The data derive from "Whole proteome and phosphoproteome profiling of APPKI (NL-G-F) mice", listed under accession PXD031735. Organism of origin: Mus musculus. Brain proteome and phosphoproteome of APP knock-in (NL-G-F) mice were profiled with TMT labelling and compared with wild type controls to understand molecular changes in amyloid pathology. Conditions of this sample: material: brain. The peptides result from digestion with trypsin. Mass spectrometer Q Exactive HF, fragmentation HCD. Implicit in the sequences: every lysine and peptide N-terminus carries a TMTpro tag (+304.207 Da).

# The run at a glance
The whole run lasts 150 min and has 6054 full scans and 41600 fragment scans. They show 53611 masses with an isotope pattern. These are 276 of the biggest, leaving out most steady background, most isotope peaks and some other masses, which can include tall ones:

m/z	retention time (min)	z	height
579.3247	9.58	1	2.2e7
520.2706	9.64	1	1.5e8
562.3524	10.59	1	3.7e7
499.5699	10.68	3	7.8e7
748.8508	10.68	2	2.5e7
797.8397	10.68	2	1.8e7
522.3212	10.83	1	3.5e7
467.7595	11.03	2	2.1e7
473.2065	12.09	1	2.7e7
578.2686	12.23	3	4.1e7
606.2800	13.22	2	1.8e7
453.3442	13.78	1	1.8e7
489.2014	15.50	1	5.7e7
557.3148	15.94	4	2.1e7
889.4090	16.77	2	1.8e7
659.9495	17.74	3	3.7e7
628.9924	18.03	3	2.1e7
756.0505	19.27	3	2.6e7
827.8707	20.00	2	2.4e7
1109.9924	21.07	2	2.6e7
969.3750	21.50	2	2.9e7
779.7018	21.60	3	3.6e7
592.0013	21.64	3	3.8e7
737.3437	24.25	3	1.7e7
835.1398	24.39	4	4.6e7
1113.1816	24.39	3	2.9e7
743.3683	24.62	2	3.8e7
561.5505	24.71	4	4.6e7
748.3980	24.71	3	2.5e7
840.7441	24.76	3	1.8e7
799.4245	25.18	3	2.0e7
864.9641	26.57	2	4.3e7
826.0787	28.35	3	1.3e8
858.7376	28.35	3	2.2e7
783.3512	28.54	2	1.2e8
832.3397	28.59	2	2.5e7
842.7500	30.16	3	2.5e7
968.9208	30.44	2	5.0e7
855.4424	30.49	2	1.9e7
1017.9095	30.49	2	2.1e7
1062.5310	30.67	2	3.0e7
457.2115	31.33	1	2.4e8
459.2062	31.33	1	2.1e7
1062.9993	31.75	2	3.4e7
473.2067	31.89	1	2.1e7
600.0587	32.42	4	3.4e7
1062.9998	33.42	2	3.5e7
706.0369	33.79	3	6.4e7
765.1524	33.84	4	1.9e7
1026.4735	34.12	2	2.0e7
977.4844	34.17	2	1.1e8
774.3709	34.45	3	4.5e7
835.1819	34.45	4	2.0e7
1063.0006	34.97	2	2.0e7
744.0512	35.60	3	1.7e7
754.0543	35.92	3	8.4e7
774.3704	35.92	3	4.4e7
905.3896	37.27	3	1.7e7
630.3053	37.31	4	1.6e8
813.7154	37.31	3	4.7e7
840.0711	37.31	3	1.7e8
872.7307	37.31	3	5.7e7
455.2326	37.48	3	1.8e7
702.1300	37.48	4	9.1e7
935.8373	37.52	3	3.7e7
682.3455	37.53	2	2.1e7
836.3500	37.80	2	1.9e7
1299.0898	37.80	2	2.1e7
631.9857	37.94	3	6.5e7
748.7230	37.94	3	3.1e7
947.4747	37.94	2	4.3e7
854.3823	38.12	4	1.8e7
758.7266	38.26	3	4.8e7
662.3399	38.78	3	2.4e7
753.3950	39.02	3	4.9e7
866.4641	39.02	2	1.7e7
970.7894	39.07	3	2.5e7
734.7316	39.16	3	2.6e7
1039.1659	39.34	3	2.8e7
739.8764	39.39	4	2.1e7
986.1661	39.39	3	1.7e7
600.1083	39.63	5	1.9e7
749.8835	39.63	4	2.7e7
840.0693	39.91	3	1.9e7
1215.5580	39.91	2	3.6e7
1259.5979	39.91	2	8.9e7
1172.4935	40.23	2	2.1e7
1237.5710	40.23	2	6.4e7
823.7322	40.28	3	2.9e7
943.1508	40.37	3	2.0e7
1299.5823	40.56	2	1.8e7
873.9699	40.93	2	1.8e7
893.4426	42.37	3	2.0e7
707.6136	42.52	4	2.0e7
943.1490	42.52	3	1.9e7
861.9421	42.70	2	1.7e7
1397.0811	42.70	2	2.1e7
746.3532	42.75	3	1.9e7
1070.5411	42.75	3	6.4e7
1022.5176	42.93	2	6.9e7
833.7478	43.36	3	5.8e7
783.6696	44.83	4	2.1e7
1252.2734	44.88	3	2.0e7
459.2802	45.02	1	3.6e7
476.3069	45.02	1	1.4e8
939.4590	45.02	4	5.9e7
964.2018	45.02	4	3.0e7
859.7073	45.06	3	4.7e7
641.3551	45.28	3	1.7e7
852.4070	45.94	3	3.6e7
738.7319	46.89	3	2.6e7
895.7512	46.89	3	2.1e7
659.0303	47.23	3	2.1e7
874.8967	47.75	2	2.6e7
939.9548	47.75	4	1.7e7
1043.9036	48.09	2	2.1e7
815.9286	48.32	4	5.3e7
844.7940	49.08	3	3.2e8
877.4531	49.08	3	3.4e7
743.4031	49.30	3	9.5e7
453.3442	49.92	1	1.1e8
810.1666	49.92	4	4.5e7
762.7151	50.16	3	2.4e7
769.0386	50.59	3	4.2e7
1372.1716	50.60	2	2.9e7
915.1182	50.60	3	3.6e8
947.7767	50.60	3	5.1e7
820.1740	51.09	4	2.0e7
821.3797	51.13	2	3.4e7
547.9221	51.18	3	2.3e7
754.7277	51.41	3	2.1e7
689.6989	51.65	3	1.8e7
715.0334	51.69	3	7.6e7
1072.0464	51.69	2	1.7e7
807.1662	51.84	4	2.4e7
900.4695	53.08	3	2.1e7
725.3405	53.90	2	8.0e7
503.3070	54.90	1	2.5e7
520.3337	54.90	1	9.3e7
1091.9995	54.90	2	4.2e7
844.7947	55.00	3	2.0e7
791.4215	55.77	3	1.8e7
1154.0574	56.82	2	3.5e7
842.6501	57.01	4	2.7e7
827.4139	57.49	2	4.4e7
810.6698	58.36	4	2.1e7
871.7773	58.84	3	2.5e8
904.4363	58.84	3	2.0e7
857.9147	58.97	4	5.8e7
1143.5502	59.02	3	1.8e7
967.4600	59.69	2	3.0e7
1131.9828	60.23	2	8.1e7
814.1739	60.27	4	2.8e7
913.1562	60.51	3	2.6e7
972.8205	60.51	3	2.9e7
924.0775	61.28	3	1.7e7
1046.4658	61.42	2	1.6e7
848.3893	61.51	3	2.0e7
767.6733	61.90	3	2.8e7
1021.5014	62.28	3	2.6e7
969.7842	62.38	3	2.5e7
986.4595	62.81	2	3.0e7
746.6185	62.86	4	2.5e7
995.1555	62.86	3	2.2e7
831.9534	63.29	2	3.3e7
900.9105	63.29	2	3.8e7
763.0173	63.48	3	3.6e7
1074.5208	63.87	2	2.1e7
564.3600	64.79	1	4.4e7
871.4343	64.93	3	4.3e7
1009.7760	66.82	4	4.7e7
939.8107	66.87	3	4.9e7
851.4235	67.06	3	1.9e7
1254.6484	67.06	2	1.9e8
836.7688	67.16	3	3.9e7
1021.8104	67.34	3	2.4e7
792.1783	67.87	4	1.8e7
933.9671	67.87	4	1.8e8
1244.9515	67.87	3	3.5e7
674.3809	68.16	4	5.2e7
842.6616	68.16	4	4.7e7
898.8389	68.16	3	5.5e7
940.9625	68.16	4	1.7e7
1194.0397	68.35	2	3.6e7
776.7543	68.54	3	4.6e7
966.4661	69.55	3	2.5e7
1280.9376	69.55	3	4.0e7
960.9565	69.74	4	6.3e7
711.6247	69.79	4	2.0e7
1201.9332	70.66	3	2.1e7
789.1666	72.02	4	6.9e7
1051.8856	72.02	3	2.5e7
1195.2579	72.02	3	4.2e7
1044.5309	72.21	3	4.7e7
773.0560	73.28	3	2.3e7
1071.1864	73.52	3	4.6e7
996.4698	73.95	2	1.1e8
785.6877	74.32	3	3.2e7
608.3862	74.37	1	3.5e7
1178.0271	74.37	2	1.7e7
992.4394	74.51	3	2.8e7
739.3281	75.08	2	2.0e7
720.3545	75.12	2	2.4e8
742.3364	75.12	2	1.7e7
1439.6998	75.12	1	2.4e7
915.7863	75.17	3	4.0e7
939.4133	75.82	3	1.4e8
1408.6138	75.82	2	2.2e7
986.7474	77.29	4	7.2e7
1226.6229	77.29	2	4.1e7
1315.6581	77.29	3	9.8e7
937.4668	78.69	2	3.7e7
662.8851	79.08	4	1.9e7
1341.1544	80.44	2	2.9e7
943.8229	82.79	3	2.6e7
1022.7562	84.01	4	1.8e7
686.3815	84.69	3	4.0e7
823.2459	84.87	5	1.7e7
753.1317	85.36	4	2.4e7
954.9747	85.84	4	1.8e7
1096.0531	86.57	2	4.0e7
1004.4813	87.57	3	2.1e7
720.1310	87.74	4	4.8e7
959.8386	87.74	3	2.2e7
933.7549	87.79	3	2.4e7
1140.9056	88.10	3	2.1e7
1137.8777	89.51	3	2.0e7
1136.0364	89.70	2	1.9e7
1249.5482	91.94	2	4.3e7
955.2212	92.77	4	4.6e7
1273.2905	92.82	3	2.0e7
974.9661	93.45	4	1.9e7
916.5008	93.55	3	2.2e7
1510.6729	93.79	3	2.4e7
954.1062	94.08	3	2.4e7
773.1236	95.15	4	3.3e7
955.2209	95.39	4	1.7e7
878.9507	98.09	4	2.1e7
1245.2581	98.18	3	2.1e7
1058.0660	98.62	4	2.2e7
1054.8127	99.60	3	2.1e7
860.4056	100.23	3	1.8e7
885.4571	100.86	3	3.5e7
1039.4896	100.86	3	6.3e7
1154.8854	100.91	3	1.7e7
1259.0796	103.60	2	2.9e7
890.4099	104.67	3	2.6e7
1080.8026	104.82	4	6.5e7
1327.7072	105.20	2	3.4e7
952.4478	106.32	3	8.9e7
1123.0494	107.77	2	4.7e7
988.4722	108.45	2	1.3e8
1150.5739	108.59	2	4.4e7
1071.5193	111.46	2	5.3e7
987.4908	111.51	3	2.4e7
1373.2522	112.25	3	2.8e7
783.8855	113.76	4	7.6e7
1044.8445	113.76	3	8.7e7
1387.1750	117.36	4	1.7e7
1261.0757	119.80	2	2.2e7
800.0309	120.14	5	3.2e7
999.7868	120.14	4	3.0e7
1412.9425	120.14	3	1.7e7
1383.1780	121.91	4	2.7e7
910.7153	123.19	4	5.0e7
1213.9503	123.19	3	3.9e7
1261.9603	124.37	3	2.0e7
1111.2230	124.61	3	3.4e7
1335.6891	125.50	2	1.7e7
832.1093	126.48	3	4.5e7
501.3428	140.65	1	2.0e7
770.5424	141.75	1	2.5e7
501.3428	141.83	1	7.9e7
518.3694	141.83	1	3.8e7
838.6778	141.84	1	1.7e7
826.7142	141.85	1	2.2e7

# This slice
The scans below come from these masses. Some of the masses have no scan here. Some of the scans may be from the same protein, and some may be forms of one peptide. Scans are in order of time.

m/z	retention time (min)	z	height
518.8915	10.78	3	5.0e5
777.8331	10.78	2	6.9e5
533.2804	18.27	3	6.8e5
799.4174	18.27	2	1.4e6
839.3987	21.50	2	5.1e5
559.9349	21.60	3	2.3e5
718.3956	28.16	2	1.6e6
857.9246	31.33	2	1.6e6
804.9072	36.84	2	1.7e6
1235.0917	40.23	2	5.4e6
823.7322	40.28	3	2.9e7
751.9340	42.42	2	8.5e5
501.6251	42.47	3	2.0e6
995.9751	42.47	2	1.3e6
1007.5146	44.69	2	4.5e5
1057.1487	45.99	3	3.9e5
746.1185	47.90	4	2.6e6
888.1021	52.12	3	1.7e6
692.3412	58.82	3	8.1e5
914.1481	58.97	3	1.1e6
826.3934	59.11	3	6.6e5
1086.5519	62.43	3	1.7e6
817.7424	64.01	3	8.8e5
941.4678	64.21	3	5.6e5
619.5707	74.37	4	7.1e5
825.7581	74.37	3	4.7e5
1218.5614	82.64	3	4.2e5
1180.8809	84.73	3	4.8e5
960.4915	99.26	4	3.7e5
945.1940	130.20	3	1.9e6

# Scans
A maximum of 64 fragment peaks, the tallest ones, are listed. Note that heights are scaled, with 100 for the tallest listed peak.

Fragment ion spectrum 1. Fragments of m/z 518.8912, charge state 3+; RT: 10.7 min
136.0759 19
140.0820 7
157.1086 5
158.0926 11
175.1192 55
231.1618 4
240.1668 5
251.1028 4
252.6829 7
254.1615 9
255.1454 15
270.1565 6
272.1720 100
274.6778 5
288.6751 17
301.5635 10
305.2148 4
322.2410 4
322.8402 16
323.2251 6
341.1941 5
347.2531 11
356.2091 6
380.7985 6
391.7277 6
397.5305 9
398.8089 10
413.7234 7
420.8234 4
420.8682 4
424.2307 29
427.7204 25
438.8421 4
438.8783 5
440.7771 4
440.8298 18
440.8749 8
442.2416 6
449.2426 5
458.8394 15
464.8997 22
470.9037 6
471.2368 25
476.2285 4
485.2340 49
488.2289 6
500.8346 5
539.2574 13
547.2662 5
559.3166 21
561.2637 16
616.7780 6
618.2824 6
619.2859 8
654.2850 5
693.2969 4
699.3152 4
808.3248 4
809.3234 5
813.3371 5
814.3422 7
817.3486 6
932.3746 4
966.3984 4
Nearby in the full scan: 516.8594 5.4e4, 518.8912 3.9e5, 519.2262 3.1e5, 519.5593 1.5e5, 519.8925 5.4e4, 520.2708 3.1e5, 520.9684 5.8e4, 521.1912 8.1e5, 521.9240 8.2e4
Assignments:
ion	m/z
y1 +R	175.1192
y2 +P	272.1720
b1^2 +R	231.1618
b2^2 +D	288.6751
b4^2 +YD	427.7204
b5^2 +D	485.2340
y1-H2O	157.1086
y1-NH3	158.0926
y2-H2O	254.1615
y2-NH3	255.1454
y3-H3PO4	341.1941
y4-H3PO4	488.2289
b2-NH3	559.3166
b5-H2O^2	476.2285
imm. Y	136.0759
tag ion	305.2148
Call: RDYDDM[+15.9949]S[+79.9663]PR (prob. 0.99)
From: Heterogeneous nuclear ribonucleoprotein K (Hnrnpk, P61979)

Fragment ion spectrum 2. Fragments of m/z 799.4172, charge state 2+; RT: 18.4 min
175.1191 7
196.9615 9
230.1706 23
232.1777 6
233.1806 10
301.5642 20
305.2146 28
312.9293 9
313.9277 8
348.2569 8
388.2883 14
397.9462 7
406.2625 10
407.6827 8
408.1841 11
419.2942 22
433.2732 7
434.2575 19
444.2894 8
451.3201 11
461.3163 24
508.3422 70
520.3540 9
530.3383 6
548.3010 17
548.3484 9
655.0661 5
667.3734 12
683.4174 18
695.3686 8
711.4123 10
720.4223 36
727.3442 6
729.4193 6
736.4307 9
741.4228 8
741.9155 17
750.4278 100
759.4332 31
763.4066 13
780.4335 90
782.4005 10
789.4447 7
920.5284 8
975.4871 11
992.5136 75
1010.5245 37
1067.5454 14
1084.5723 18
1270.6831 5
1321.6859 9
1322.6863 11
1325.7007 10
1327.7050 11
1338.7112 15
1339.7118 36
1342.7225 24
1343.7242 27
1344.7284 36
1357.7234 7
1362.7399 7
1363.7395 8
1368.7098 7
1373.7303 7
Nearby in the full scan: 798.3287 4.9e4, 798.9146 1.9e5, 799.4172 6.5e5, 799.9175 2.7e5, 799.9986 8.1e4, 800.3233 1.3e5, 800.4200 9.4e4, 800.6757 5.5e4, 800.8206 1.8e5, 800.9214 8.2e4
Assignments:
ion	m/z
y1 +K	451.3201
y2 +G	508.3422
y4 +PD	720.4223
b1 +R	461.3163
b2 +S	548.3484
b3 +Y	711.4123
y5-H3PO4	789.4447
b2-H2O	530.3383
b4-H3PO4	780.4335
b6-H3PO4	992.5136
a2	520.3540
a3	683.4174
p-H3PO4^2	750.4278
tag ion	305.2146
Call: RSYS[+79.9663]PDGK (prob. 0.99)
From: Matrin-3 (Matr3, Q8K310)

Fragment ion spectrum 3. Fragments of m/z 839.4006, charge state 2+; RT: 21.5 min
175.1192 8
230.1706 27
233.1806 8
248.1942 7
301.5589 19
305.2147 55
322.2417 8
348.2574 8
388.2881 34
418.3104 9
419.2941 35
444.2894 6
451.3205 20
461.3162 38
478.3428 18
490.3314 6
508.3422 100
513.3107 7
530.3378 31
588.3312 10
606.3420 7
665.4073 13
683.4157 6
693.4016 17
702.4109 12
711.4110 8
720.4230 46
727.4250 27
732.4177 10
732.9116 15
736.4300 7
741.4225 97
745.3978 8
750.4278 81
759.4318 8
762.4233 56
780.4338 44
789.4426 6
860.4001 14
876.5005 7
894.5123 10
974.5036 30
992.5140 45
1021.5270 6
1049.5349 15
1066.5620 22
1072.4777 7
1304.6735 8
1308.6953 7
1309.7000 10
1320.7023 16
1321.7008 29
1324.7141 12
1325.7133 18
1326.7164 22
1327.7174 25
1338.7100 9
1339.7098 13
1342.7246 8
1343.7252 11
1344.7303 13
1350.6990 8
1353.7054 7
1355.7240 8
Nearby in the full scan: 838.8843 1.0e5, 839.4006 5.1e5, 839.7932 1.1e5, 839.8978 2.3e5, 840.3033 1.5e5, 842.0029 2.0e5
Compared with scan 2, this peptide measures about 79.97 Da heavier. Shared peaks include that scan's b1, y1, y2 and y4.
Assignments:
ion	m/z
y1 +K	451.3205
y2 +G	508.3422
y4 +PD	720.4230
b1 +R	461.3162
y2-H2O	490.3314
y3-NH3	606.3420
y4-H2O	702.4109
y5-H3PO4	789.4426
b2-H3PO4	530.3378
b3-H3PO4	693.4016
b4-H3PO4	860.4001
b6-H3PO4	1072.4777
tag ion	305.2147
Call: RS[+79.9663]YS[+79.9663]PDGK (prob. 0.90); RSY[+79.9663]S[+79.9663]PDGK (prob. 0.05)
Same sequence; the site is what is uncertain.
From: Matrin-3 (Matr3, Q8K310)

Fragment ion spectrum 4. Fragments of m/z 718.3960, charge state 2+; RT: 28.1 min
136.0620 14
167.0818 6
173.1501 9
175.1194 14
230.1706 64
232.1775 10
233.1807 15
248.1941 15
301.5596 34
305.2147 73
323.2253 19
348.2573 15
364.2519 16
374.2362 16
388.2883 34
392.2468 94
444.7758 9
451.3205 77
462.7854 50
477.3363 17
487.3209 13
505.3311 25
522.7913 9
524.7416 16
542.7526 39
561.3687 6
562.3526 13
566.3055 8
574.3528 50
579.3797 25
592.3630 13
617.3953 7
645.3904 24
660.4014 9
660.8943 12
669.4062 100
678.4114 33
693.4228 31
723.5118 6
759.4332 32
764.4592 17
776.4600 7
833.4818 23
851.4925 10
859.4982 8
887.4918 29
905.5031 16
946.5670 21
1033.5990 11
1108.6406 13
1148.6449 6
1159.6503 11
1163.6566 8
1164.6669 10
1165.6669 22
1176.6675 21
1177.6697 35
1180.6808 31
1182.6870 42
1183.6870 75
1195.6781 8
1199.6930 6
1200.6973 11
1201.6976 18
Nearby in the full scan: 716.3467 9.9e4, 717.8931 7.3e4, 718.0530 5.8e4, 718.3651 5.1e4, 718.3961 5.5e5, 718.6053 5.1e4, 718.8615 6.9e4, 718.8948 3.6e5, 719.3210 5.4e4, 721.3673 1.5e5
Assignments:
ion	m/z
y1 +K	451.3205
y2 +Q	579.3797
y3 +N	693.4228
y4 +A	764.4592
b1 +S	392.2468
b2 +I	505.3311
y2-H2O	561.3687
y2-NH3	562.3526
y5-H3PO4	833.4818
y6-H3PO4	946.5670
b2-H2O	487.3209
b3-H3PO4	574.3528
b4-H3PO4	645.3904
b5-H3PO4	759.4332
b6-H3PO4	887.4918
a1	364.2519
a2	477.3363
p-H3PO4^2	669.4062
tag ion	305.2147
Call: SIS[+79.9663]ANQK (prob. 0.99)
From: Serine/threonine-protein kinase MARK1 (Mark1, Q8VHJ5)

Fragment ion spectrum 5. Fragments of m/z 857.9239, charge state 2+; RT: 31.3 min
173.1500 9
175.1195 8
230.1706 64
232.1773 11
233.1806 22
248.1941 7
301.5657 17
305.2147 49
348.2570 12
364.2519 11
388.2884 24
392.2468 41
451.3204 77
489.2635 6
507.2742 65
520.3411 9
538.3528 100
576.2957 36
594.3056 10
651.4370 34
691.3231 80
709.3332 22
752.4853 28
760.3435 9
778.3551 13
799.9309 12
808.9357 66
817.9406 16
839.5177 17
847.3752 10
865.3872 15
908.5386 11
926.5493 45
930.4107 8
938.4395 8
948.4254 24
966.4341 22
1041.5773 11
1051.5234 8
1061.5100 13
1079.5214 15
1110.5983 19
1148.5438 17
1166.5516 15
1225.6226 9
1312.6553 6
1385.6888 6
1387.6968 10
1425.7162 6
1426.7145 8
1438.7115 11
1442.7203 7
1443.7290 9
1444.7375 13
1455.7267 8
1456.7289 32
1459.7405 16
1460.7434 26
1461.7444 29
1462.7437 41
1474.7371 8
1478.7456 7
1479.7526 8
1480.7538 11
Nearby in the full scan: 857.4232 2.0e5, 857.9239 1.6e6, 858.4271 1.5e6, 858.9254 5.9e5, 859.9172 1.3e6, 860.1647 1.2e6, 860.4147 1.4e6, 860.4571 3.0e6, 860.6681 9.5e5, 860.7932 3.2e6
Assignments:
ion	m/z
y1 +K	451.3204
y2 +S	538.3528
y3 +L	651.4370
y4 +T	752.4853
y5 +S	839.5177
b1 +S	392.2468
b2 +D	507.2742
b3 +S	594.3056
b4 +D	709.3332
y2-H2O	520.3411
y6-H3PO4	908.5386
y8-H3PO4	1110.5983
y9-H3PO4	1225.6226
b2-H2O	489.2635
b3-H2O	576.2957
b4-H2O	691.3231
b5-H3PO4	778.3551
b6-H3PO4	865.3872
b7-H3PO4	966.4341
b8-H3PO4	1079.5214
b9-H3PO4	1166.5516
a1	364.2519
p-H3PO4^2	808.9357
tag ion	305.2147
Call: SDSDS[+79.9663]STLSK (prob. 0.60); SDS[+79.9663]DSSTLSK (prob. 0.40)
Same sequence; the site is what is uncertain.
From: Protein KIBRA (Wwc1, Q5SXA9)

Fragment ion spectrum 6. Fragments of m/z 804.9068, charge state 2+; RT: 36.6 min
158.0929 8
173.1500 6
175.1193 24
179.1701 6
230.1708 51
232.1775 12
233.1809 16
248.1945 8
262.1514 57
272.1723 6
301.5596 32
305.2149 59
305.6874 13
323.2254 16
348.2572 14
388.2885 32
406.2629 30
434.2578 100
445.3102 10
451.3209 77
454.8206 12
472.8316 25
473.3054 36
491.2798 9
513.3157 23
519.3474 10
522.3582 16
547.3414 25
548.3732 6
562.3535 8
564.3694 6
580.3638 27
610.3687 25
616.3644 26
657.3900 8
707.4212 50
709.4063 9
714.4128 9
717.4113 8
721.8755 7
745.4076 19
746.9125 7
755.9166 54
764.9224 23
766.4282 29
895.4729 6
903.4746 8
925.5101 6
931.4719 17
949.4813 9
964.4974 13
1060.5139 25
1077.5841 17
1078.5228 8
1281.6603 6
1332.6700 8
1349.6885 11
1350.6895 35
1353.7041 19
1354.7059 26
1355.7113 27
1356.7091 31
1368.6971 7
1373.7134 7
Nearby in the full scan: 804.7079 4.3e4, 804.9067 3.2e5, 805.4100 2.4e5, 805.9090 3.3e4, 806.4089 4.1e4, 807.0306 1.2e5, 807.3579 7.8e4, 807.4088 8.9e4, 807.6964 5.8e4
Assignments:
ion	m/z
y1 +K	451.3209
y2 +E	580.3638
y3 +E	709.4063
y4 +G	766.4282
y5 +E	895.4729
b1 +E	434.2578
b2 +L	547.3414
y2-H2O	562.3535
y6-H3PO4	964.4974
y7-H3PO4	1077.5841
b3-H3PO4	616.3644
b4-H3PO4	745.4076
b6-H3PO4	931.4719
b7-H3PO4	1060.5139
a1	406.2629
a2	519.3474
p-H3PO4^2	755.9166
tag ion	305.2149
Call: ELS[+79.9663]EGEEK (prob. 0.98)
From: Sodium channel protein type 8 subunit alpha (Scn8a, Q9WTU3)

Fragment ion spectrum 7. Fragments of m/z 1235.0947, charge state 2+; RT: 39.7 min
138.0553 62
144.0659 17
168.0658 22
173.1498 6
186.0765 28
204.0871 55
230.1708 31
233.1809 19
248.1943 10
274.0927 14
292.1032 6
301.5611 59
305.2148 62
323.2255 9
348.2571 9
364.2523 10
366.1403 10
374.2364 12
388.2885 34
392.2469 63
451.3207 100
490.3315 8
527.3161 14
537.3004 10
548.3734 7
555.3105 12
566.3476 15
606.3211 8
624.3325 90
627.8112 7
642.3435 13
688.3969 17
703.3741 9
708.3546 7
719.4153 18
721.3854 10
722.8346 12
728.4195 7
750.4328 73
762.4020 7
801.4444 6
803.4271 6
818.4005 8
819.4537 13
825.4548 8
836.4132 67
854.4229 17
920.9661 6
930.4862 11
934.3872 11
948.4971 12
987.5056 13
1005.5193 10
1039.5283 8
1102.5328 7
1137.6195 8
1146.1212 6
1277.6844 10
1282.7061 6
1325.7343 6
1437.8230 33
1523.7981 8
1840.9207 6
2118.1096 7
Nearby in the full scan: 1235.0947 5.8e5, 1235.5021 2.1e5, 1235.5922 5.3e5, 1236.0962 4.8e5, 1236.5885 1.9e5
Assignments:
ion	m/z
y1 +K	451.3207
y2 +D	566.3476
y4 +PS	750.4328
b1 +S	392.2469
b2 +Y	555.3105
b5 +S[+79.9663]PD	934.3872
y5-H3PO4	819.4537
y6-H3PO4	948.4971
y8-H3PO4	1437.8230
y8-H3PO4^2	719.4153
y10-H3PO4^2	825.4548
b2-H2O	537.3004
b3-H3PO4	624.3325
b4-H3PO4	721.3854
b5-H3PO4	836.4132
b7-H3PO4	1325.7343
a1	364.2523
a2	527.3161
GK internal	490.3315
tag ion	305.2148
Call: SYS[+79.9663]PDGKES[+79.9663]PSDK (prob. 0.99)
From: Matrin-3 (Matr3, Q8K310)

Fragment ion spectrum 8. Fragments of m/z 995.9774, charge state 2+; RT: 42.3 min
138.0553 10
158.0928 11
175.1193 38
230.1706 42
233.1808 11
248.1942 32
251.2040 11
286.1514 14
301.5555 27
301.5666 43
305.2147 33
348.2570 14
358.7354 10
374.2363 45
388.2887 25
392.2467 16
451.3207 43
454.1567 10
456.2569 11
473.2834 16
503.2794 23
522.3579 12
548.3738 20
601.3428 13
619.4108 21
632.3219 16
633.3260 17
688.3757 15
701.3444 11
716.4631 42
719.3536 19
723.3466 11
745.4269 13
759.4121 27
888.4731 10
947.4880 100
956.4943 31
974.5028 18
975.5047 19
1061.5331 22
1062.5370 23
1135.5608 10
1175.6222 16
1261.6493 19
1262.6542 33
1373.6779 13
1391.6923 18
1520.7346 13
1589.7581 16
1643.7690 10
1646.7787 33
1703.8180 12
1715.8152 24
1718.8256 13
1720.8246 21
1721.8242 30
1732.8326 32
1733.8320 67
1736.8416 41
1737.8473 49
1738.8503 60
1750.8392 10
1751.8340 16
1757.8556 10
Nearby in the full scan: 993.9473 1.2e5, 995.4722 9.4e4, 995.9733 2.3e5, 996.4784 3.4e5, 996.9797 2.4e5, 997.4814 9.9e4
Assignments:
ion	m/z
y1 +R	175.1193
y4 +GLQ	473.2834
y6 +GA	601.3428
y7 +S	688.3757
y8 +A	759.4121
y10 +SQ	974.5028
y11 +S	1061.5331
y13 +SL	1261.6493
y1-NH3	158.0928
y2-NH3	286.1514
y4-NH3	456.2569
y10-H2O	956.4943
y14-NH3	1373.6779
b2-H3PO4	503.2794
b3-H3PO4	632.3219
b4-H3PO4	719.3536
tag ion	305.2147
y10+i	975.5047
y11+i	1062.5370
Call: S[+79.9663]EESLSSQASGAGLQR (prob. 0.98)
From: Rho GTPase-activating protein 33 (Arhgap33, Q80YF9)

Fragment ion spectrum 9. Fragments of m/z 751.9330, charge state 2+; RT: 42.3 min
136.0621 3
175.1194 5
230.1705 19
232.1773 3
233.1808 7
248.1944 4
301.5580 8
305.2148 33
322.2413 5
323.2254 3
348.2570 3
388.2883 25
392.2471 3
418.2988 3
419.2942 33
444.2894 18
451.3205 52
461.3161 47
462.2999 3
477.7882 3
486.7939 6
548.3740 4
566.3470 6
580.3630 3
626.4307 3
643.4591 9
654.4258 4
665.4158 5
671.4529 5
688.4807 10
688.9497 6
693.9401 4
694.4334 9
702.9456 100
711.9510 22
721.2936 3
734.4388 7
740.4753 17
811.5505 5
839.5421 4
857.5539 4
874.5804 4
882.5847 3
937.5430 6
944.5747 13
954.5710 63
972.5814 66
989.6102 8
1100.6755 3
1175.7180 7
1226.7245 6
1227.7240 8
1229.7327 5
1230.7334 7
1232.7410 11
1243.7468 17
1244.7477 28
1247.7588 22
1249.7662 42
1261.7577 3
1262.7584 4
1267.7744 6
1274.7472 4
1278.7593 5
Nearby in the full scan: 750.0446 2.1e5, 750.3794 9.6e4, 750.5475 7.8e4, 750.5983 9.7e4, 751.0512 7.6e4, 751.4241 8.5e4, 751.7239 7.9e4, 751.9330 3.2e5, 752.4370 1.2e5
Assignments:
ion	m/z
y1 +K	451.3205
y2 +D	566.3470
y3 +V	665.4158
b1 +R	461.3161
b3 +PL	671.4529
y4-H3PO4	734.4388
y6-H3PO4	944.5747
b3-NH3	654.4258
b4-H3PO4	740.4753
b5-H3PO4	839.5421
b6-H3PO4	954.5710
b6-H3PO4^2	477.7882
a3	643.4591
p-H3PO4^2	702.9456
tag ion	305.2148
Call: RPLS[+79.9663]VDK (prob. 0.99)
From: CREB-regulated transcription coactivator 1 (Crtc1, Q68ED7)

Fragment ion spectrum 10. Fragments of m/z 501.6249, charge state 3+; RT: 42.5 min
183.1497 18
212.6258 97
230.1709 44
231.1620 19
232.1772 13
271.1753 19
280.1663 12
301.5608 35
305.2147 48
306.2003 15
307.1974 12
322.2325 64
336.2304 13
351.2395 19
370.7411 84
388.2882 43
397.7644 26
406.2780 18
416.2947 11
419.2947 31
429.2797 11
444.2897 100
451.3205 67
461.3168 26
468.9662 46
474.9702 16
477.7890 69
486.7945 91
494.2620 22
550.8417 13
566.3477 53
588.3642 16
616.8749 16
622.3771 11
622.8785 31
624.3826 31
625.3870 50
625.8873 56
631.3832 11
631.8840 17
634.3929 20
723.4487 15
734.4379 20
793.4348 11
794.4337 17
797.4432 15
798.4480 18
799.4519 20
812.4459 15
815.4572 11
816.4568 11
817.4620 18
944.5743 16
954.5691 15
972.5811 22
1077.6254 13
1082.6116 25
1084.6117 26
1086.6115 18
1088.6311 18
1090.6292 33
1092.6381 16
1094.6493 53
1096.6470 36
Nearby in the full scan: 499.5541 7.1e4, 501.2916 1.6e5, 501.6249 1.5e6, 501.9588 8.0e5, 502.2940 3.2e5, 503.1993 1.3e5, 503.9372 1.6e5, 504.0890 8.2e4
Same neutral mass as scan 9, in a different charge state and at about the same time. Recurring here: that scan's b1, y1 and y2.
Assignments:
ion	m/z
y1 +K	451.3205
y2 +D	566.3477
b1 +R	461.3168
b1^2	231.1620
b3^2 +PL	336.2304
y4-H3PO4	734.4379
y6-H3PO4	944.5743
b2-NH3^2	271.1753
b4-H3PO4^2	370.7411
b6-H3PO4	954.5691
b6-H3PO4^2	477.7890
p-H3PO4^3	468.9662
tag ion	305.2147
Call: RPLS[+79.9663]VDK (prob. 0.98)
From: CREB-regulated transcription coactivator 1 (Crtc1, Q68ED7)

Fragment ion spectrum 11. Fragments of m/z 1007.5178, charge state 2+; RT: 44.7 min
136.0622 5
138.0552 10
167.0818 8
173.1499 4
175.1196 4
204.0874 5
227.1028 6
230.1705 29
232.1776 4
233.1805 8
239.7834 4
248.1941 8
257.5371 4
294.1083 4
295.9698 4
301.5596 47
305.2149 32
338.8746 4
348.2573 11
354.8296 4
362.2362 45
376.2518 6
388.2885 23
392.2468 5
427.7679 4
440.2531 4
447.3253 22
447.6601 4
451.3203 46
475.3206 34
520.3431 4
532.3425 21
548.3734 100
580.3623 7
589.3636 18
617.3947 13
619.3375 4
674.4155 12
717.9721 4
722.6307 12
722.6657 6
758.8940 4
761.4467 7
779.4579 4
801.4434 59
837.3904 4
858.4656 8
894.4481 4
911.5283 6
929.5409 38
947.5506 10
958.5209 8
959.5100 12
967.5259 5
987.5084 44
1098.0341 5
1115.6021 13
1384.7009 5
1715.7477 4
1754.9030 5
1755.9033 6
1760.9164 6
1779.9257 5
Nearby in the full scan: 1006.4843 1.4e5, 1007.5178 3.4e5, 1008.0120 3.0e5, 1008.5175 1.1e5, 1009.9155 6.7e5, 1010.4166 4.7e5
Assignments:
ion	m/z
y1 +K	451.3203
y2 +P	548.3734
b1 +G	362.2362
b2 +L	475.3206
b3 +G	532.3425
b4 +G	589.3636
b6 +PD	801.4434
b7 +G	858.4656
b8 +E	987.5084
y3-H3PO4	617.3947
y4-H3PO4	674.4155
y5-H3PO4	761.4467
y7-H3PO4	929.5409
y9-H3PO4	1115.6021
y12-H3PO4	1384.7009
a2	447.3253
a8	959.5100
p-H3PO4^2	958.5209
EP internal	227.1028
tag ion	305.2149
Call: GLGGPDGEPASGS[+79.9663]PK (prob. 0.90)
From: Pecanex-like protein 3 (Pcnx3, Q8VI59)

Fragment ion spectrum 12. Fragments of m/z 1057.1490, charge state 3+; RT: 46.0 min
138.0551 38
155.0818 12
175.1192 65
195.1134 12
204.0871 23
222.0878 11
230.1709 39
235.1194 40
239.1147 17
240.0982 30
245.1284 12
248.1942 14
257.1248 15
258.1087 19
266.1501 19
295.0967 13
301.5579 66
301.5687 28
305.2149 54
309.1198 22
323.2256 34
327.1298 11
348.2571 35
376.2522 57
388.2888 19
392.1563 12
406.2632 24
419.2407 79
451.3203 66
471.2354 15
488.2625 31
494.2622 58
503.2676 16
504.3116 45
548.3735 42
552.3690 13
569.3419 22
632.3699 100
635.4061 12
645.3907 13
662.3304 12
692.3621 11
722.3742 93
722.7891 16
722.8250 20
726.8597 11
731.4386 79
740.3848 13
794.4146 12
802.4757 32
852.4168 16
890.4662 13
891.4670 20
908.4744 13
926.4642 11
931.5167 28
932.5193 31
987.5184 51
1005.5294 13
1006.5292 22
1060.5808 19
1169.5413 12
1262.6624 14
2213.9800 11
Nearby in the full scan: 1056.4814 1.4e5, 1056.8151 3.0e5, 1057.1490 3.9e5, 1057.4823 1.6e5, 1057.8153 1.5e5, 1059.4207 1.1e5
Assignments:
ion	m/z
y1 +R	175.1192
y3 +PF	419.2407
b1 +A	376.2522
b2 +Q	504.3116
b3 +Q	632.3699
b4 +V	731.4386
b5 +A	802.4757
b6 +E	931.5167
y4-H3PO4	488.2625
y6-H3PO4	722.3742
y8-H3PO4	890.4662
y9-H3PO4	987.5184
y9-H3PO4^2	494.2622
a1	348.2571
PP internal	195.1134
PH internal	235.1194
EQ-H2O internal	240.0982
PF internal	245.1284
QQ internal	257.1248
EQ internal	258.1087
PPA internal	266.1501
tag ion	305.2149
y8-H3PO4+i	891.4670
b6+i	932.5193
Call: AQQVAEQQSQQEQGGT[+79.9663]PPAPHS[+79.9663]PFR at M+2 (prob. 0.70); AQQVAEQQS[+79.9663]QQEQGGTPPAPHS[+79.9663]PFR at M+2 (prob. 0.30)
Same sequence; the site is what is uncertain.
From: Rho GTPase-activating protein 33 (Arhgap33, Q80YF9)

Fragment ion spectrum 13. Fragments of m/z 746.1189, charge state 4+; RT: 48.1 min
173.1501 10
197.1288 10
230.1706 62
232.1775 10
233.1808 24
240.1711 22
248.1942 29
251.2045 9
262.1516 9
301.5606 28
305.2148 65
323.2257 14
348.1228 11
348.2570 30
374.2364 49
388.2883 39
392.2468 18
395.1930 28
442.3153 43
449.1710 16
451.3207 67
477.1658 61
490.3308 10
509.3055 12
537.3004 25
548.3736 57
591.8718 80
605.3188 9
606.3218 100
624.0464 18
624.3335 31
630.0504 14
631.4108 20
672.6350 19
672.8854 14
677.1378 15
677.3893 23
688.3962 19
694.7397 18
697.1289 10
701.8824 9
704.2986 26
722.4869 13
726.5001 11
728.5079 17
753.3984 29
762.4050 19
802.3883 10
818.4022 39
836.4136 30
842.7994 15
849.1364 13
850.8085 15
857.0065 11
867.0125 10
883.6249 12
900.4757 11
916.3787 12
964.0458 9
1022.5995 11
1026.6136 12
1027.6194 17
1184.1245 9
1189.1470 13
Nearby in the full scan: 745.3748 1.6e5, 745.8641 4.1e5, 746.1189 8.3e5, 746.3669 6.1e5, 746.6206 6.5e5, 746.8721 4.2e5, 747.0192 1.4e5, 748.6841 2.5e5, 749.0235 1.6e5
Assignments:
ion	m/z
y1 +K	451.3207
y2 +K	883.6249
y2^2	442.3153
y5^2 +PSD	591.8718
b2-H3PO4	537.3004
b3-H3PO4	704.2986
b5-H3PO4	916.3787
tag ion	305.2148
Call: S[+79.9663]YS[+79.9663]PDGKES[+79.9663]PSDKK (prob. 0.55); SY[+79.9663]S[+79.9663]PDGKES[+79.9663]PSDKK (prob. 0.15); SYS[+79.9663]PDGKES[+79.9663]PS[+79.9663]DKK (prob. 0.05)
Same sequence; the site is what is uncertain.
From: Matrin-3 (Matr3, Q8K310), if the peptide is right

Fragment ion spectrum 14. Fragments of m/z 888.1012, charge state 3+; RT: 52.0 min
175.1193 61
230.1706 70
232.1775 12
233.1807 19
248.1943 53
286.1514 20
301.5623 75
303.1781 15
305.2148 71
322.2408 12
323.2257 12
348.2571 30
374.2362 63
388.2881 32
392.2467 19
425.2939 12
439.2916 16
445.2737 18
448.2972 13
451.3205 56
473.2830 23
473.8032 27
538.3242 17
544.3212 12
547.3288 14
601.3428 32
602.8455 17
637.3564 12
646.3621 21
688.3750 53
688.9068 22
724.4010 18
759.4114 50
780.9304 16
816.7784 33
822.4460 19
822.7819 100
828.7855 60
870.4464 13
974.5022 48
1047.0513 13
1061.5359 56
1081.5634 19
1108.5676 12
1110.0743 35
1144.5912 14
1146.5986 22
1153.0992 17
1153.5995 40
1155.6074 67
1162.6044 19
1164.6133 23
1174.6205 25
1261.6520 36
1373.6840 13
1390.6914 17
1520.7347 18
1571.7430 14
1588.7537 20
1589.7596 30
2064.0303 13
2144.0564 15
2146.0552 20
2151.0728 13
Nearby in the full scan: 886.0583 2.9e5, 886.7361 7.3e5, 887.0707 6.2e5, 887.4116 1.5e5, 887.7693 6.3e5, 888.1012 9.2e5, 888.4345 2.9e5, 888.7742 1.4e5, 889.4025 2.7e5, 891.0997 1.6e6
Assignments:
ion	m/z
y1 +R	175.1193
y2 +Q	303.1781
y4 +GL	473.2830
y5 +A	544.3212
y6 +G	601.3428
y7 +S	688.3750
y8 +A	759.4114
y10 +SQ	974.5022
y11 +S	1061.5359
y12 +L	1174.6205
y13 +S	1261.6520
y14 +E	1390.6914
y2-NH3	286.1514
y9-NH3	870.4464
y16-H3PO4	1588.7537
b2-H3PO4	445.2737
b3-H3PO4^2	439.2916
tag ion	305.2148
y16-H3PO4+i	1589.7596
Call: S[+79.9663]AKS[+79.9663]EESLSSQASGAGLQR at M+1 (prob. 0.75); S[+79.9663]AKSEES[+79.9663]LSSQASGAGLQR at M+1 (prob. 0.20)
Same sequence; the site is what is uncertain.
From: Rho GTPase-activating protein 33 (Arhgap33, Q80YF9)

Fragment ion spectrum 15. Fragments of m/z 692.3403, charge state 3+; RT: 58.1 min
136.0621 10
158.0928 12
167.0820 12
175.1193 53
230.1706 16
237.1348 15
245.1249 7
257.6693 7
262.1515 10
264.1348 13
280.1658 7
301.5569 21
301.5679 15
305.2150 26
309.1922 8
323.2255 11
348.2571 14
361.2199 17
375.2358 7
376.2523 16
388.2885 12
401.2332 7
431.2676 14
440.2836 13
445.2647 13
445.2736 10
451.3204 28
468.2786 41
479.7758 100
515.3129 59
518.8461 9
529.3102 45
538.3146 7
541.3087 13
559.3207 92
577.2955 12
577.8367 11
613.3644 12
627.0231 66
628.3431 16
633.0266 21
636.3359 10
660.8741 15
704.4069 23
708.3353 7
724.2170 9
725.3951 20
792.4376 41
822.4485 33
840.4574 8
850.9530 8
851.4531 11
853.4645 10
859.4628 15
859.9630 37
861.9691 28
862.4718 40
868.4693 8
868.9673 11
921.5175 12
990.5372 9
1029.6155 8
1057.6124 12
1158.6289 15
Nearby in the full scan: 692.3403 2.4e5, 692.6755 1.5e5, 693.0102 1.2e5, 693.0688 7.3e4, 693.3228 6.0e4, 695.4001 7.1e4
Assignments:
ion	m/z
y1 +R	175.1193
y2 +S	262.1515
y3 +L	375.2358
y5 +PS	559.3207
y5^2	280.1658
b1 +Y	468.2786
b3^2 +PR	361.2199
b5^2 +PA	445.2647
y1-NH3	158.0928
y2-NH3	245.1249
y5-H2O	541.3087
y6-H3PO4	628.3431
y7-H3PO4	725.3951
y8-H3PO4	822.4485
y9-H3PO4	921.5175
b3-NH3	704.4069
b4-NH3^2	401.2332
b6-H3PO4^2	479.7758
b7-H3PO4	1057.6124
b7-H3PO4^2	529.3102
b8-H3PO4^2	577.8367
a1	440.2836
tag ion	305.2150
Call: YPRPAS[+79.9663]VPPS[+79.9663]PSLSR (prob. 0.98)
From: Glycogen [starch] synthase, muscle (Gys1, Q9Z1E4)

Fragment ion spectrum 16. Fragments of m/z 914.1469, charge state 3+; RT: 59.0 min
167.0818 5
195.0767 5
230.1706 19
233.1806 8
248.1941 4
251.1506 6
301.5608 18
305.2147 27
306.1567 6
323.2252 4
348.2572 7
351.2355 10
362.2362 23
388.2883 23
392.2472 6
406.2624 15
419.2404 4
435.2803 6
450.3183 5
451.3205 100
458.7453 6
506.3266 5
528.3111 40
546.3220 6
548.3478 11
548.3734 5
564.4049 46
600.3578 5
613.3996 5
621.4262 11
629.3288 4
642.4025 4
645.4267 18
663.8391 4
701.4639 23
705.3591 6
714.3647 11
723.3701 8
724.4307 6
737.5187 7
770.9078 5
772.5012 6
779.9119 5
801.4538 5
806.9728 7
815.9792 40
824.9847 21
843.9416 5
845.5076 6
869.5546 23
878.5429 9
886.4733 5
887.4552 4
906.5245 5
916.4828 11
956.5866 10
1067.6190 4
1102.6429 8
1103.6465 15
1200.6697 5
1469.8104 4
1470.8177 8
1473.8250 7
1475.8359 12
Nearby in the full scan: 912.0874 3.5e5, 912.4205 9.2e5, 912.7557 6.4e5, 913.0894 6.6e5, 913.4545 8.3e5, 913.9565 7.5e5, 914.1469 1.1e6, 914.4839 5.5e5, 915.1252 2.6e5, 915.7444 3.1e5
Assignments:
ion	m/z
y1 +K	451.3205
y2 +L	564.4049
y3 +H	701.4639
y3^2	351.2355
y4 +A	772.5012
y5 +P	869.5546
y5^2	435.2803
y6 +S	956.5866
b1 +S	392.2472
b2 +R	548.3478
y7-NH3	1067.6190
b5-H3PO4	801.4538
b6-H3PO4	916.4828
b6-H3PO4^2	458.7453
b9-H3PO4^2	629.3288
b11-H3PO4^2	723.3701
b12-H3PO4^2	779.9119
b13-H3PO4^2	843.9416
b14-H3PO4^2	887.4552
PAH internal	306.1567
PAHL internal	419.2404
tag ion	305.2147
Call: SRPSS[+79.9663]DLNNSTLQSPAHLK (prob. 0.65); SRPS[+79.9663]SDLNNSTLQSPAHLK (prob. 0.35)
Same sequence; the site is what is uncertain.
From: Serine/threonine-protein kinase MARK1 (Mark1, Q8VHJ5)

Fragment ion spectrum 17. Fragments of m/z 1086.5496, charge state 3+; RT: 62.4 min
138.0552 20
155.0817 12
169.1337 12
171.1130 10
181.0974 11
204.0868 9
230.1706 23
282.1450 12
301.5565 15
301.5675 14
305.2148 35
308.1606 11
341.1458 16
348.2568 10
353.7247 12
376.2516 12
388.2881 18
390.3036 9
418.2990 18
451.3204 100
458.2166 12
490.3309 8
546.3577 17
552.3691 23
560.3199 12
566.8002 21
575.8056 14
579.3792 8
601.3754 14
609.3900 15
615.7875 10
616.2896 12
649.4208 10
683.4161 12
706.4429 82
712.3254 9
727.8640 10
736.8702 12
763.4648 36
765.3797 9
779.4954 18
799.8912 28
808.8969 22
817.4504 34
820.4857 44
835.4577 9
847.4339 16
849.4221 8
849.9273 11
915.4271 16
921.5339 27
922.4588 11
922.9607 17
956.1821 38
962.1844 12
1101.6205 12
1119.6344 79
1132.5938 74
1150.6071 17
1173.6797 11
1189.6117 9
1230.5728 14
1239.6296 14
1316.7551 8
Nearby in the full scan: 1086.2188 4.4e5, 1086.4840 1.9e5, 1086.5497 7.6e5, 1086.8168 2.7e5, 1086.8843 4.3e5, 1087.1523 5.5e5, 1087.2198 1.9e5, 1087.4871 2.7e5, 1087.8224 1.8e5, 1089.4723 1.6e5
Assignments:
ion	m/z
y1 +K	451.3204
y2 +T	552.3691
y3 +G	609.3900
y4 +P	706.4429
y4^2	353.7247
y5 +G	763.4648
y6 +G	820.4857
y7 +T	921.5339
y9 +PT	1119.6344
y9^2	560.3199
b1 +A	376.2516
b5	915.4271
b5^2	458.2166
b8 +SLD	1230.5728
b8^2	615.7875
y9-H2O	1101.6205
y15-NH3^2	835.4577
b3-H3PO4	601.3754
b5-H3PO4	817.4504
b8-H3PO4	1132.5938
b8-H3PO4^2	566.8002
b9-H3PO4	1189.6117
b11-H2O^2	712.3254
b12-H3PO4^2	736.8702
b13-H3PO4^2	765.3797
b14-H3PO4^2	808.8969
b16-H3PO4^2	922.4588
a1	348.2568
GP internal	155.0817
GPGE internal	341.1458
tag ion	305.2148
b8^2+i	616.2896
b16-H3PO4^2+i	922.9607
Call: ARS[+79.9663]TDSLDGPGEGSVQPVPTTGGPGTK at M+1 (prob. 0.85); ARST[+79.9663]DSLDGPGEGSVQPVPTTGGPGTK at M+1 (prob. 0.05)
Same sequence; the site is what is uncertain.
From: Rho GTPase-activating protein 33 (Arhgap33, Q80YF9)

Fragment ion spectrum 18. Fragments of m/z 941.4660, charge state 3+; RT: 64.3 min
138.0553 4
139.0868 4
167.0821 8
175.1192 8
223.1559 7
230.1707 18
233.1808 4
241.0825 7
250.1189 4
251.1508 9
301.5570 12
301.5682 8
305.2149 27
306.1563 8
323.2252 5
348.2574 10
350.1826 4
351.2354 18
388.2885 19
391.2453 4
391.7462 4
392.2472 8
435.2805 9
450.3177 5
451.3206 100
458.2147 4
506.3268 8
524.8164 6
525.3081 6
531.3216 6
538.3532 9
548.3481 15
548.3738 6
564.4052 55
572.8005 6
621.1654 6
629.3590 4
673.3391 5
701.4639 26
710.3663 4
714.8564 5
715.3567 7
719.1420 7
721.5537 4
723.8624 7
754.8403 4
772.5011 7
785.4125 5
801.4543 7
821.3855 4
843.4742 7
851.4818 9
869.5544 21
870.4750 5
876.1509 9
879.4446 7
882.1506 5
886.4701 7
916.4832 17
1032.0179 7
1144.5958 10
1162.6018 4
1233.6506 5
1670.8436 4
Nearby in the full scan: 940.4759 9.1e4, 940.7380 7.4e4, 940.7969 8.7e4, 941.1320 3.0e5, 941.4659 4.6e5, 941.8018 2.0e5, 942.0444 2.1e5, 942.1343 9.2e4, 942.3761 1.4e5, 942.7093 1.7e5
Assignments:
ion	m/z
y1 +K	451.3206
y2 +L	564.4052
y3 +H	701.4639
y3^2	351.2354
y4 +A	772.5011
y5 +P	869.5544
y5^2	435.2805
b1 +S	392.2472
b2 +R	548.3481
b8	1162.6018
y11-H2O^2	821.3855
b2-NH3	531.3216
b5-H2O	801.4543
b6-H2O	916.4832
b8-H2O	1144.5958
b8-H2O^2	572.8005
b10-H3PO4^2	673.3391
HL-CO internal	223.1559
HL internal	251.1508
PAH internal	306.1563
tag ion	305.2149
Call: SRPSSDLN[+0.9840]NS[+79.9663]T[+79.9663]LQSPAHLK at M+1 (prob. 0.75)
From: Serine/threonine-protein kinase MARK1 (Mark1, Q8VHJ5), if the peptide is right

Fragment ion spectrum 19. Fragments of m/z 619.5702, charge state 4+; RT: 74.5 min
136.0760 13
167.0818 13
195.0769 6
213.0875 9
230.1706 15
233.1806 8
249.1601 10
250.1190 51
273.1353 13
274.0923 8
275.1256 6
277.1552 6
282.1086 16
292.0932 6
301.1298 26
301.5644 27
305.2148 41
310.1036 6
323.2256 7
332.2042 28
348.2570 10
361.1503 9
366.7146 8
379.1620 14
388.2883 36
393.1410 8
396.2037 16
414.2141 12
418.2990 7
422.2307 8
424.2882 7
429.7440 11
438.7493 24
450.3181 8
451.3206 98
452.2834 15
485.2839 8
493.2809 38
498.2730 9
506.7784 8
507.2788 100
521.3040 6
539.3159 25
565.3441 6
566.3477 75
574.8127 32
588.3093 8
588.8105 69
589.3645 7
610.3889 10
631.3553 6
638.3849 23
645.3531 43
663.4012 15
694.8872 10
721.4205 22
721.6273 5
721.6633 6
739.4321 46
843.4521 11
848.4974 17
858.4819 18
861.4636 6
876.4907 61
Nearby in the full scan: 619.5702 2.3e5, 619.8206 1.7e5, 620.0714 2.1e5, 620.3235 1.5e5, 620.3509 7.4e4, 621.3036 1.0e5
Assignments:
ion	m/z
y1 +K	451.3206
y2 +D	566.3477
y3 +P	663.4012
y3^2	332.2042
b1 +F	452.2834
b2 +S	539.3159
b3 +V	638.3849
b4 +T	739.4321
b5 +H	876.4907
b5^2	438.7493
b6^2 +H	507.2788
b7^2 +Y	588.8105
b8^2 +L	645.3531
b9^2 +V	694.8872
y4-H3PO4^2	366.7146
y5-H3PO4	861.4636
b2-H2O	521.3040
b4-H2O	721.4205
b5-H2O	858.4819
b5-H2O^2	429.7440
b6-H2O^2	498.2730
a1	424.2882
a3	610.3889
a5	848.4974
PD internal	213.0875
YL-CO internal	249.1601
HY-CO internal	273.1353
HH internal	275.1256
YL internal	277.1552
HY internal	301.1298
HYL internal	414.2141
imm. Y	136.0760
tag ion	305.2148
Call: FSVTHHYLVQES[+79.9663]PDK (prob. 0.99)
From: Rab3 GTPase-activating protein catalytic subunit (Rab3gap1, Q80UJ7)

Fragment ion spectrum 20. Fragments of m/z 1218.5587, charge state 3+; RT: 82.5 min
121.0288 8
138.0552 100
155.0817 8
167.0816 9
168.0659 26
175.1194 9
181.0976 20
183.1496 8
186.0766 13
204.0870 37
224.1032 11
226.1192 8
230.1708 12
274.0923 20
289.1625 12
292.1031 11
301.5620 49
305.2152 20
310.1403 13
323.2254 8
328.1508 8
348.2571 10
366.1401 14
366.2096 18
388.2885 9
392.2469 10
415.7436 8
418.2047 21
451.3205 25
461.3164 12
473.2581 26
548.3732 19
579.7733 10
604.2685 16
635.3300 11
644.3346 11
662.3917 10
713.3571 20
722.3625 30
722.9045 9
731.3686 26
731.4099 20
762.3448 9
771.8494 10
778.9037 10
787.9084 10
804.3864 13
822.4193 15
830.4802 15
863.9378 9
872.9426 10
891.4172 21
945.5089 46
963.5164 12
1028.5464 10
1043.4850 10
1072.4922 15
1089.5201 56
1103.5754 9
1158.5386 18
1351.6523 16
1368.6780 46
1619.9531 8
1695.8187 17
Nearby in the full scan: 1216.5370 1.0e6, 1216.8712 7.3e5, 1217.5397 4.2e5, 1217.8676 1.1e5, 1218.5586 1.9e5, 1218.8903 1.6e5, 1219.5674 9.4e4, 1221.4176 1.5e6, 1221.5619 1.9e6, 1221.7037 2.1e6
Assignments:
ion	m/z
y2 +RN	289.1625
y3 +E	418.2047
y5 +GE	604.2685
y7 +SL	804.3864
y8 +S	891.4172
y10 +PT	1089.5201
b1 +R	461.3164
b3 +SN	662.3917
b6 +S[+79.9663]VD	1043.4850
y10-NH3	1072.4922
y11-H3PO4	1158.5386
y11-H3PO4^2	579.7733
y13-H3PO4	1368.6780
y16-H3PO4	1695.8187
b4-H3PO4	731.4099
b4-H3PO4^2	366.2096
b5-H3PO4	830.4802
b5-H3PO4^2	415.7436
b6-H3PO4	945.5089
b6-H3PO4^2	473.2581
b8-H3PO4	1103.5754
b10-H3PO4^2	644.3346
b12-H3PO4^2	731.3686
b12-NH3^2	771.8494
b13-H3PO4^2	787.9084
GP internal	155.0817
PTE-H2O internal	310.1403
PTE internal	328.1508
tag ion	305.2152
Call: RSNS[+79.9663]VDTGPSSSLSTPTEPLS[+79.9663]PTSSLGEERN (prob. 0.95); RS[+79.9663]NSVDTGPSSSLSTPTEPLS[+79.9663]PTSSLGEERN (prob. 0.05)
Same sequence; the site is what is uncertain.
From: Glycogen [starch] synthase, muscle (Gys1, Q9Z1E4)

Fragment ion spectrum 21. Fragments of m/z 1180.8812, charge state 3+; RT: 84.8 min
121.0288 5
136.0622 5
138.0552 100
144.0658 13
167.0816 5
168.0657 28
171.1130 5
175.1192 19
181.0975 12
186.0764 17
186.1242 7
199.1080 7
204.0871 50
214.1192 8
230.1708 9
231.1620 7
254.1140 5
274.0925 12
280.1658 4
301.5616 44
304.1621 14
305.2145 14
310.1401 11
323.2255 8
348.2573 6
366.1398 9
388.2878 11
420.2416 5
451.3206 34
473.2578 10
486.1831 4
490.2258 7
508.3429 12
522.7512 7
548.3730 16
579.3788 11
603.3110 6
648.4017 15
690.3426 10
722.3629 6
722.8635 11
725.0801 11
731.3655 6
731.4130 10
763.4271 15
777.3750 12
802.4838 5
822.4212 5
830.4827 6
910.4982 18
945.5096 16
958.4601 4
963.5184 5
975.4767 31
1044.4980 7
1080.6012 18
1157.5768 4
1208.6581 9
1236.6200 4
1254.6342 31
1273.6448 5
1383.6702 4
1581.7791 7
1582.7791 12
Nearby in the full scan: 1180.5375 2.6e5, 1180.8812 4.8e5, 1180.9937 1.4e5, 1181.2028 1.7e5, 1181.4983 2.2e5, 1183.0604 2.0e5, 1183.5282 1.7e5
Assignments:
ion	m/z
y1 +R	175.1192
y2 +E	304.1621
y4 +GE	490.2258
y5 +L	603.3110
y6 +S	690.3426
y7 +S	777.3750
y9 +PT	975.4767
b1^2 +R	231.1620
y10-H3PO4	1044.4980
y10-H3PO4^2	522.7512
y11-H3PO4	1157.5768
y12-H3PO4	1254.6342
y13-H3PO4	1383.6702
y15-H3PO4	1581.7791
b4-H3PO4	731.4130
b5-H3PO4	830.4827
b6-H3PO4	945.5096
b6-H3PO4^2	473.2578
b12-H3PO4^2	731.3655
tag ion	305.2145
y15-H3PO4+i	1582.7791
Call: RSNS[+79.9663]VDTGPSSSLSTPTEPLS[+79.9663]PTSSLGEER at M+1 (prob. 0.50); RS[+79.9663]NSVDTGPSSSLSTPTEPLS[+79.9663]PTSSLGEER at M+1 (prob. 0.40)
Same sequence; the site is what is uncertain.
From: Glycogen [starch] synthase, muscle (Gys1, Q9Z1E4)

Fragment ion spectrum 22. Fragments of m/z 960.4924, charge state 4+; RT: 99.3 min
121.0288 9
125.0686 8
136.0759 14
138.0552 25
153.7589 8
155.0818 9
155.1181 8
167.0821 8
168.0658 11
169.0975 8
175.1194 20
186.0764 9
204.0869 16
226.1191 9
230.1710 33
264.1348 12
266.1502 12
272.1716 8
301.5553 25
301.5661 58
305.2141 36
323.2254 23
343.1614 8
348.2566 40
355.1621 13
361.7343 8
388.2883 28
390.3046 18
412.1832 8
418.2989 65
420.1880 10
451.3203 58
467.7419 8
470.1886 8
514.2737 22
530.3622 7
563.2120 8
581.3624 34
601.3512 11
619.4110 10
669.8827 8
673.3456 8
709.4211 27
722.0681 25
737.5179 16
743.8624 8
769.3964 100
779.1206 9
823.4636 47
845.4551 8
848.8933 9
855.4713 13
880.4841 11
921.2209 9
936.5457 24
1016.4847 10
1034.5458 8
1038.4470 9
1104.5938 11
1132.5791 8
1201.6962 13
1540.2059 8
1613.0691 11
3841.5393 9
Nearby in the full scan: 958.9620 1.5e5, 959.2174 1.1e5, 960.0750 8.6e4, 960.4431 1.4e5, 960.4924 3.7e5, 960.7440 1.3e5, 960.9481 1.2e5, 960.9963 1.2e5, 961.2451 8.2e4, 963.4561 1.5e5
Assignments:
ion	m/z
y1 +R	175.1194
y5	514.2737
y8 +PSA	769.3964
y9 +K	1201.6962
y9^2	601.3512
y10^2 +H	669.8827
y14^2	855.4713
y19^2	1104.5938
b1 +I	418.2989
b2 +Y	581.3624
b3 +Q	709.4211
b4 +N	823.4636
b5 +I	936.5457
a1	390.3046
DLN internal	343.1614
imm. Y	136.0759
tag ion	305.2141
Call: IYQNIQDGS[+79.9663]LDLNAAESGVQHKPSAPQGGR (prob. 0.90)
From: Ras-related protein Rab-14 (Rab14, Q91V41)

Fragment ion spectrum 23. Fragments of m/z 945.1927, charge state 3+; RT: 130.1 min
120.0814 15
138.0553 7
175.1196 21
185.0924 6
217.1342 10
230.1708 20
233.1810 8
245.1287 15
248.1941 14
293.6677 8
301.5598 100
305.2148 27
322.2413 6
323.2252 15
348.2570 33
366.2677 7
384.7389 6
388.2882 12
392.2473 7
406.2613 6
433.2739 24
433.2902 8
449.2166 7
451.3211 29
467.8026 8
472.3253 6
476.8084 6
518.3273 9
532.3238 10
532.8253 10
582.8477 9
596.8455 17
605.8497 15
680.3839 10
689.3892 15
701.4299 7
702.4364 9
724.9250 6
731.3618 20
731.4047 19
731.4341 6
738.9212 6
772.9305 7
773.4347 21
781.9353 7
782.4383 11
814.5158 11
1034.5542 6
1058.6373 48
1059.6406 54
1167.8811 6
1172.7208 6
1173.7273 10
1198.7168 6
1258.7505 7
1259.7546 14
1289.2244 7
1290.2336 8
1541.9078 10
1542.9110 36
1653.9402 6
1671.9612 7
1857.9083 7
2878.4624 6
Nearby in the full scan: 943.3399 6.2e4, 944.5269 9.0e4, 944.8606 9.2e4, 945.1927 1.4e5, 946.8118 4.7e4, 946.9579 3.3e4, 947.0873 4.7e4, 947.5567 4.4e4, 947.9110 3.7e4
Assignments:
ion	m/z
y1 +R	175.1196
y4 +ALL	472.3253
y6 +QT	701.4299
y7 +L	814.5158
y9 +PF	1058.6373
y11 +SL	1258.7505
y14 +PSV	1541.9078
b1 +Q	433.2739
b2^2 +K	433.2902
b3-H3PO4^2	467.8026
b4-H3PO4^2	532.3238
b5-H3PO4^2	596.8455
b9-H3PO4^2	781.9353
imm. F	120.0814
tag ion	305.2148
b4-H3PO4^2+i	532.8253
y6+i	702.4364
b9-H3PO4^2+i	782.4383
y9+i	1059.6406
y11+i	1259.7546
y14+i	1542.9110
Call: QKS[+79.9663]EEPSVSLPFLQTALLR at M+2 (prob. 0.98)
From: Centrosomal protein of 170 kDa (Cep170, Q6A065)

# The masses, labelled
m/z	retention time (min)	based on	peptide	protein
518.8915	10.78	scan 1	RDYDDM[+15.9949]S[+79.9663]PR	Hnrnpk
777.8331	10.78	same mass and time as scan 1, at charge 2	RDYDDM[+15.9949]S[+79.9663]PR	Hnrnpk
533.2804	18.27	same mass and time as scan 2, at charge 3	RSYS[+79.9663]PDGK	Matr3
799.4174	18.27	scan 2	RSYS[+79.9663]PDGK	Matr3
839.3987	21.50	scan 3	RS[+79.9663]YS[+79.9663]PDGK (site uncertain)	Matr3
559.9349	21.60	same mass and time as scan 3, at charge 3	RS[+79.9663]YS[+79.9663]PDGK (site uncertain)	Matr3
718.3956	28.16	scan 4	SIS[+79.9663]ANQK	Mark1
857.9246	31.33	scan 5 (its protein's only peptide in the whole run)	SDSDS[+79.9663]STLSK (site uncertain)	Wwc1 (rests on one peptide)
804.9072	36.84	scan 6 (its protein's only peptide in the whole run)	ELS[+79.9663]EGEEK	Scn8a (rests on one peptide)
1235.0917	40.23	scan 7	SYS[+79.9663]PDGKES[+79.9663]PSDK	Matr3
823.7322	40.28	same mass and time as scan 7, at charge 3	SYS[+79.9663]PDGKES[+79.9663]PSDK	Matr3
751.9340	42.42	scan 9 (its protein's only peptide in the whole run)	RPLS[+79.9663]VDK	Crtc1 (rests on one peptide)
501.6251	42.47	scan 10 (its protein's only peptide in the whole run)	RPLS[+79.9663]VDK	Crtc1 (rests on one peptide)
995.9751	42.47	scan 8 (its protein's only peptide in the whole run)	S[+79.9663]EESLSSQASGAGLQR	Arhgap33 (rests on one peptide)
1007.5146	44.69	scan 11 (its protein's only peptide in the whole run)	GLGGPDGEPASGS[+79.9663]PK	Pcnx3 (rests on one peptide)
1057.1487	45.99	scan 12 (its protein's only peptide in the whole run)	AQQVAEQQSQQEQGGT[+79.9663]PPAPHS[+79.9663]PFR at M+2 (site uncertain)	Arhgap33 (rests on one peptide)
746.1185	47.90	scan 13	S[+79.9663]YS[+79.9663]PDGKES[+79.9663]PSDKK (uncertain)	Matr3, if the peptide is right
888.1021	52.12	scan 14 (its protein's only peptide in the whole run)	S[+79.9663]AKS[+79.9663]EESLSSQASGAGLQR at M+1 (site uncertain)	Arhgap33 (rests on one peptide)
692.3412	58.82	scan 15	YPRPAS[+79.9663]VPPS[+79.9663]PSLSR	Gys1
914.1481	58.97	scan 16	SRPSS[+79.9663]DLNNSTLQSPAHLK (site uncertain)	Mark1
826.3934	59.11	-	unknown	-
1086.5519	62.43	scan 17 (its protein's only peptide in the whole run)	ARS[+79.9663]TDSLDGPGEGSVQPVPTTGGPGTK at M+1 (site uncertain)	Arhgap33 (rests on one peptide)
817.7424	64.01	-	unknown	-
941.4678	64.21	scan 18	SRPSSDLN[+0.9840]NS[+79.9663]T[+79.9663]LQSPAHLK at M+1 (uncertain)	Mark1, if the peptide is right
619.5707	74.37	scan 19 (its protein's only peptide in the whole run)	FSVTHHYLVQES[+79.9663]PDK	Rab3gap1 (rests on one peptide)
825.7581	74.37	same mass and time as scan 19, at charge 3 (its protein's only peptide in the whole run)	FSVTHHYLVQES[+79.9663]PDK	Rab3gap1 (rests on one peptide)
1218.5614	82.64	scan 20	RSNS[+79.9663]VDTGPSSSLSTPTEPLS[+79.9663]PTSSLGEERN (site uncertain)	Gys1
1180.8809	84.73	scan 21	RSNS[+79.9663]VDTGPSSSLSTPTEPLS[+79.9663]PTSSLGEER at M+1 (site uncertain)	Gys1
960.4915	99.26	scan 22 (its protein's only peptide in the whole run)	IYQNIQDGS[+79.9663]LDLNAAESGVQHKPSAPQGGR	Rab14 (rests on one peptide)
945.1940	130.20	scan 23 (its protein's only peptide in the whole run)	QKS[+79.9663]EEPSVSLPFLQTALLR at M+2	Cep170 (rests on one peptide)

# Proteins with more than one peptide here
- Scans 2, 3 and 7: 2 peptides of Matrin-3 (Matr3, Q8K310). These scans cover residues 595-608 of its 846 residues. Scan 13 may belong here too.
- Scans 4 and 16: 2 peptides of Serine/threonine-protein kinase MARK1 (Mark1, Q8VHJ5). These scans cover residues 390-408 and 412-418 of its 795 residues. Scan 18 may belong here too.
- Scans 8, 12, 14 and 17: 4 peptides of Rho GTPase-activating protein 33 (Arhgap33, Q80YF9). These scans cover residues 27-53, 657-675 and 928-952 of its 1305 residues.
- Scans 15, 20 and 21: 3 peptides of Glycogen [starch] synthase, muscle (Gys1, Q9Z1E4). These scans cover residues 636-650 and 708-738 of its 738 residues.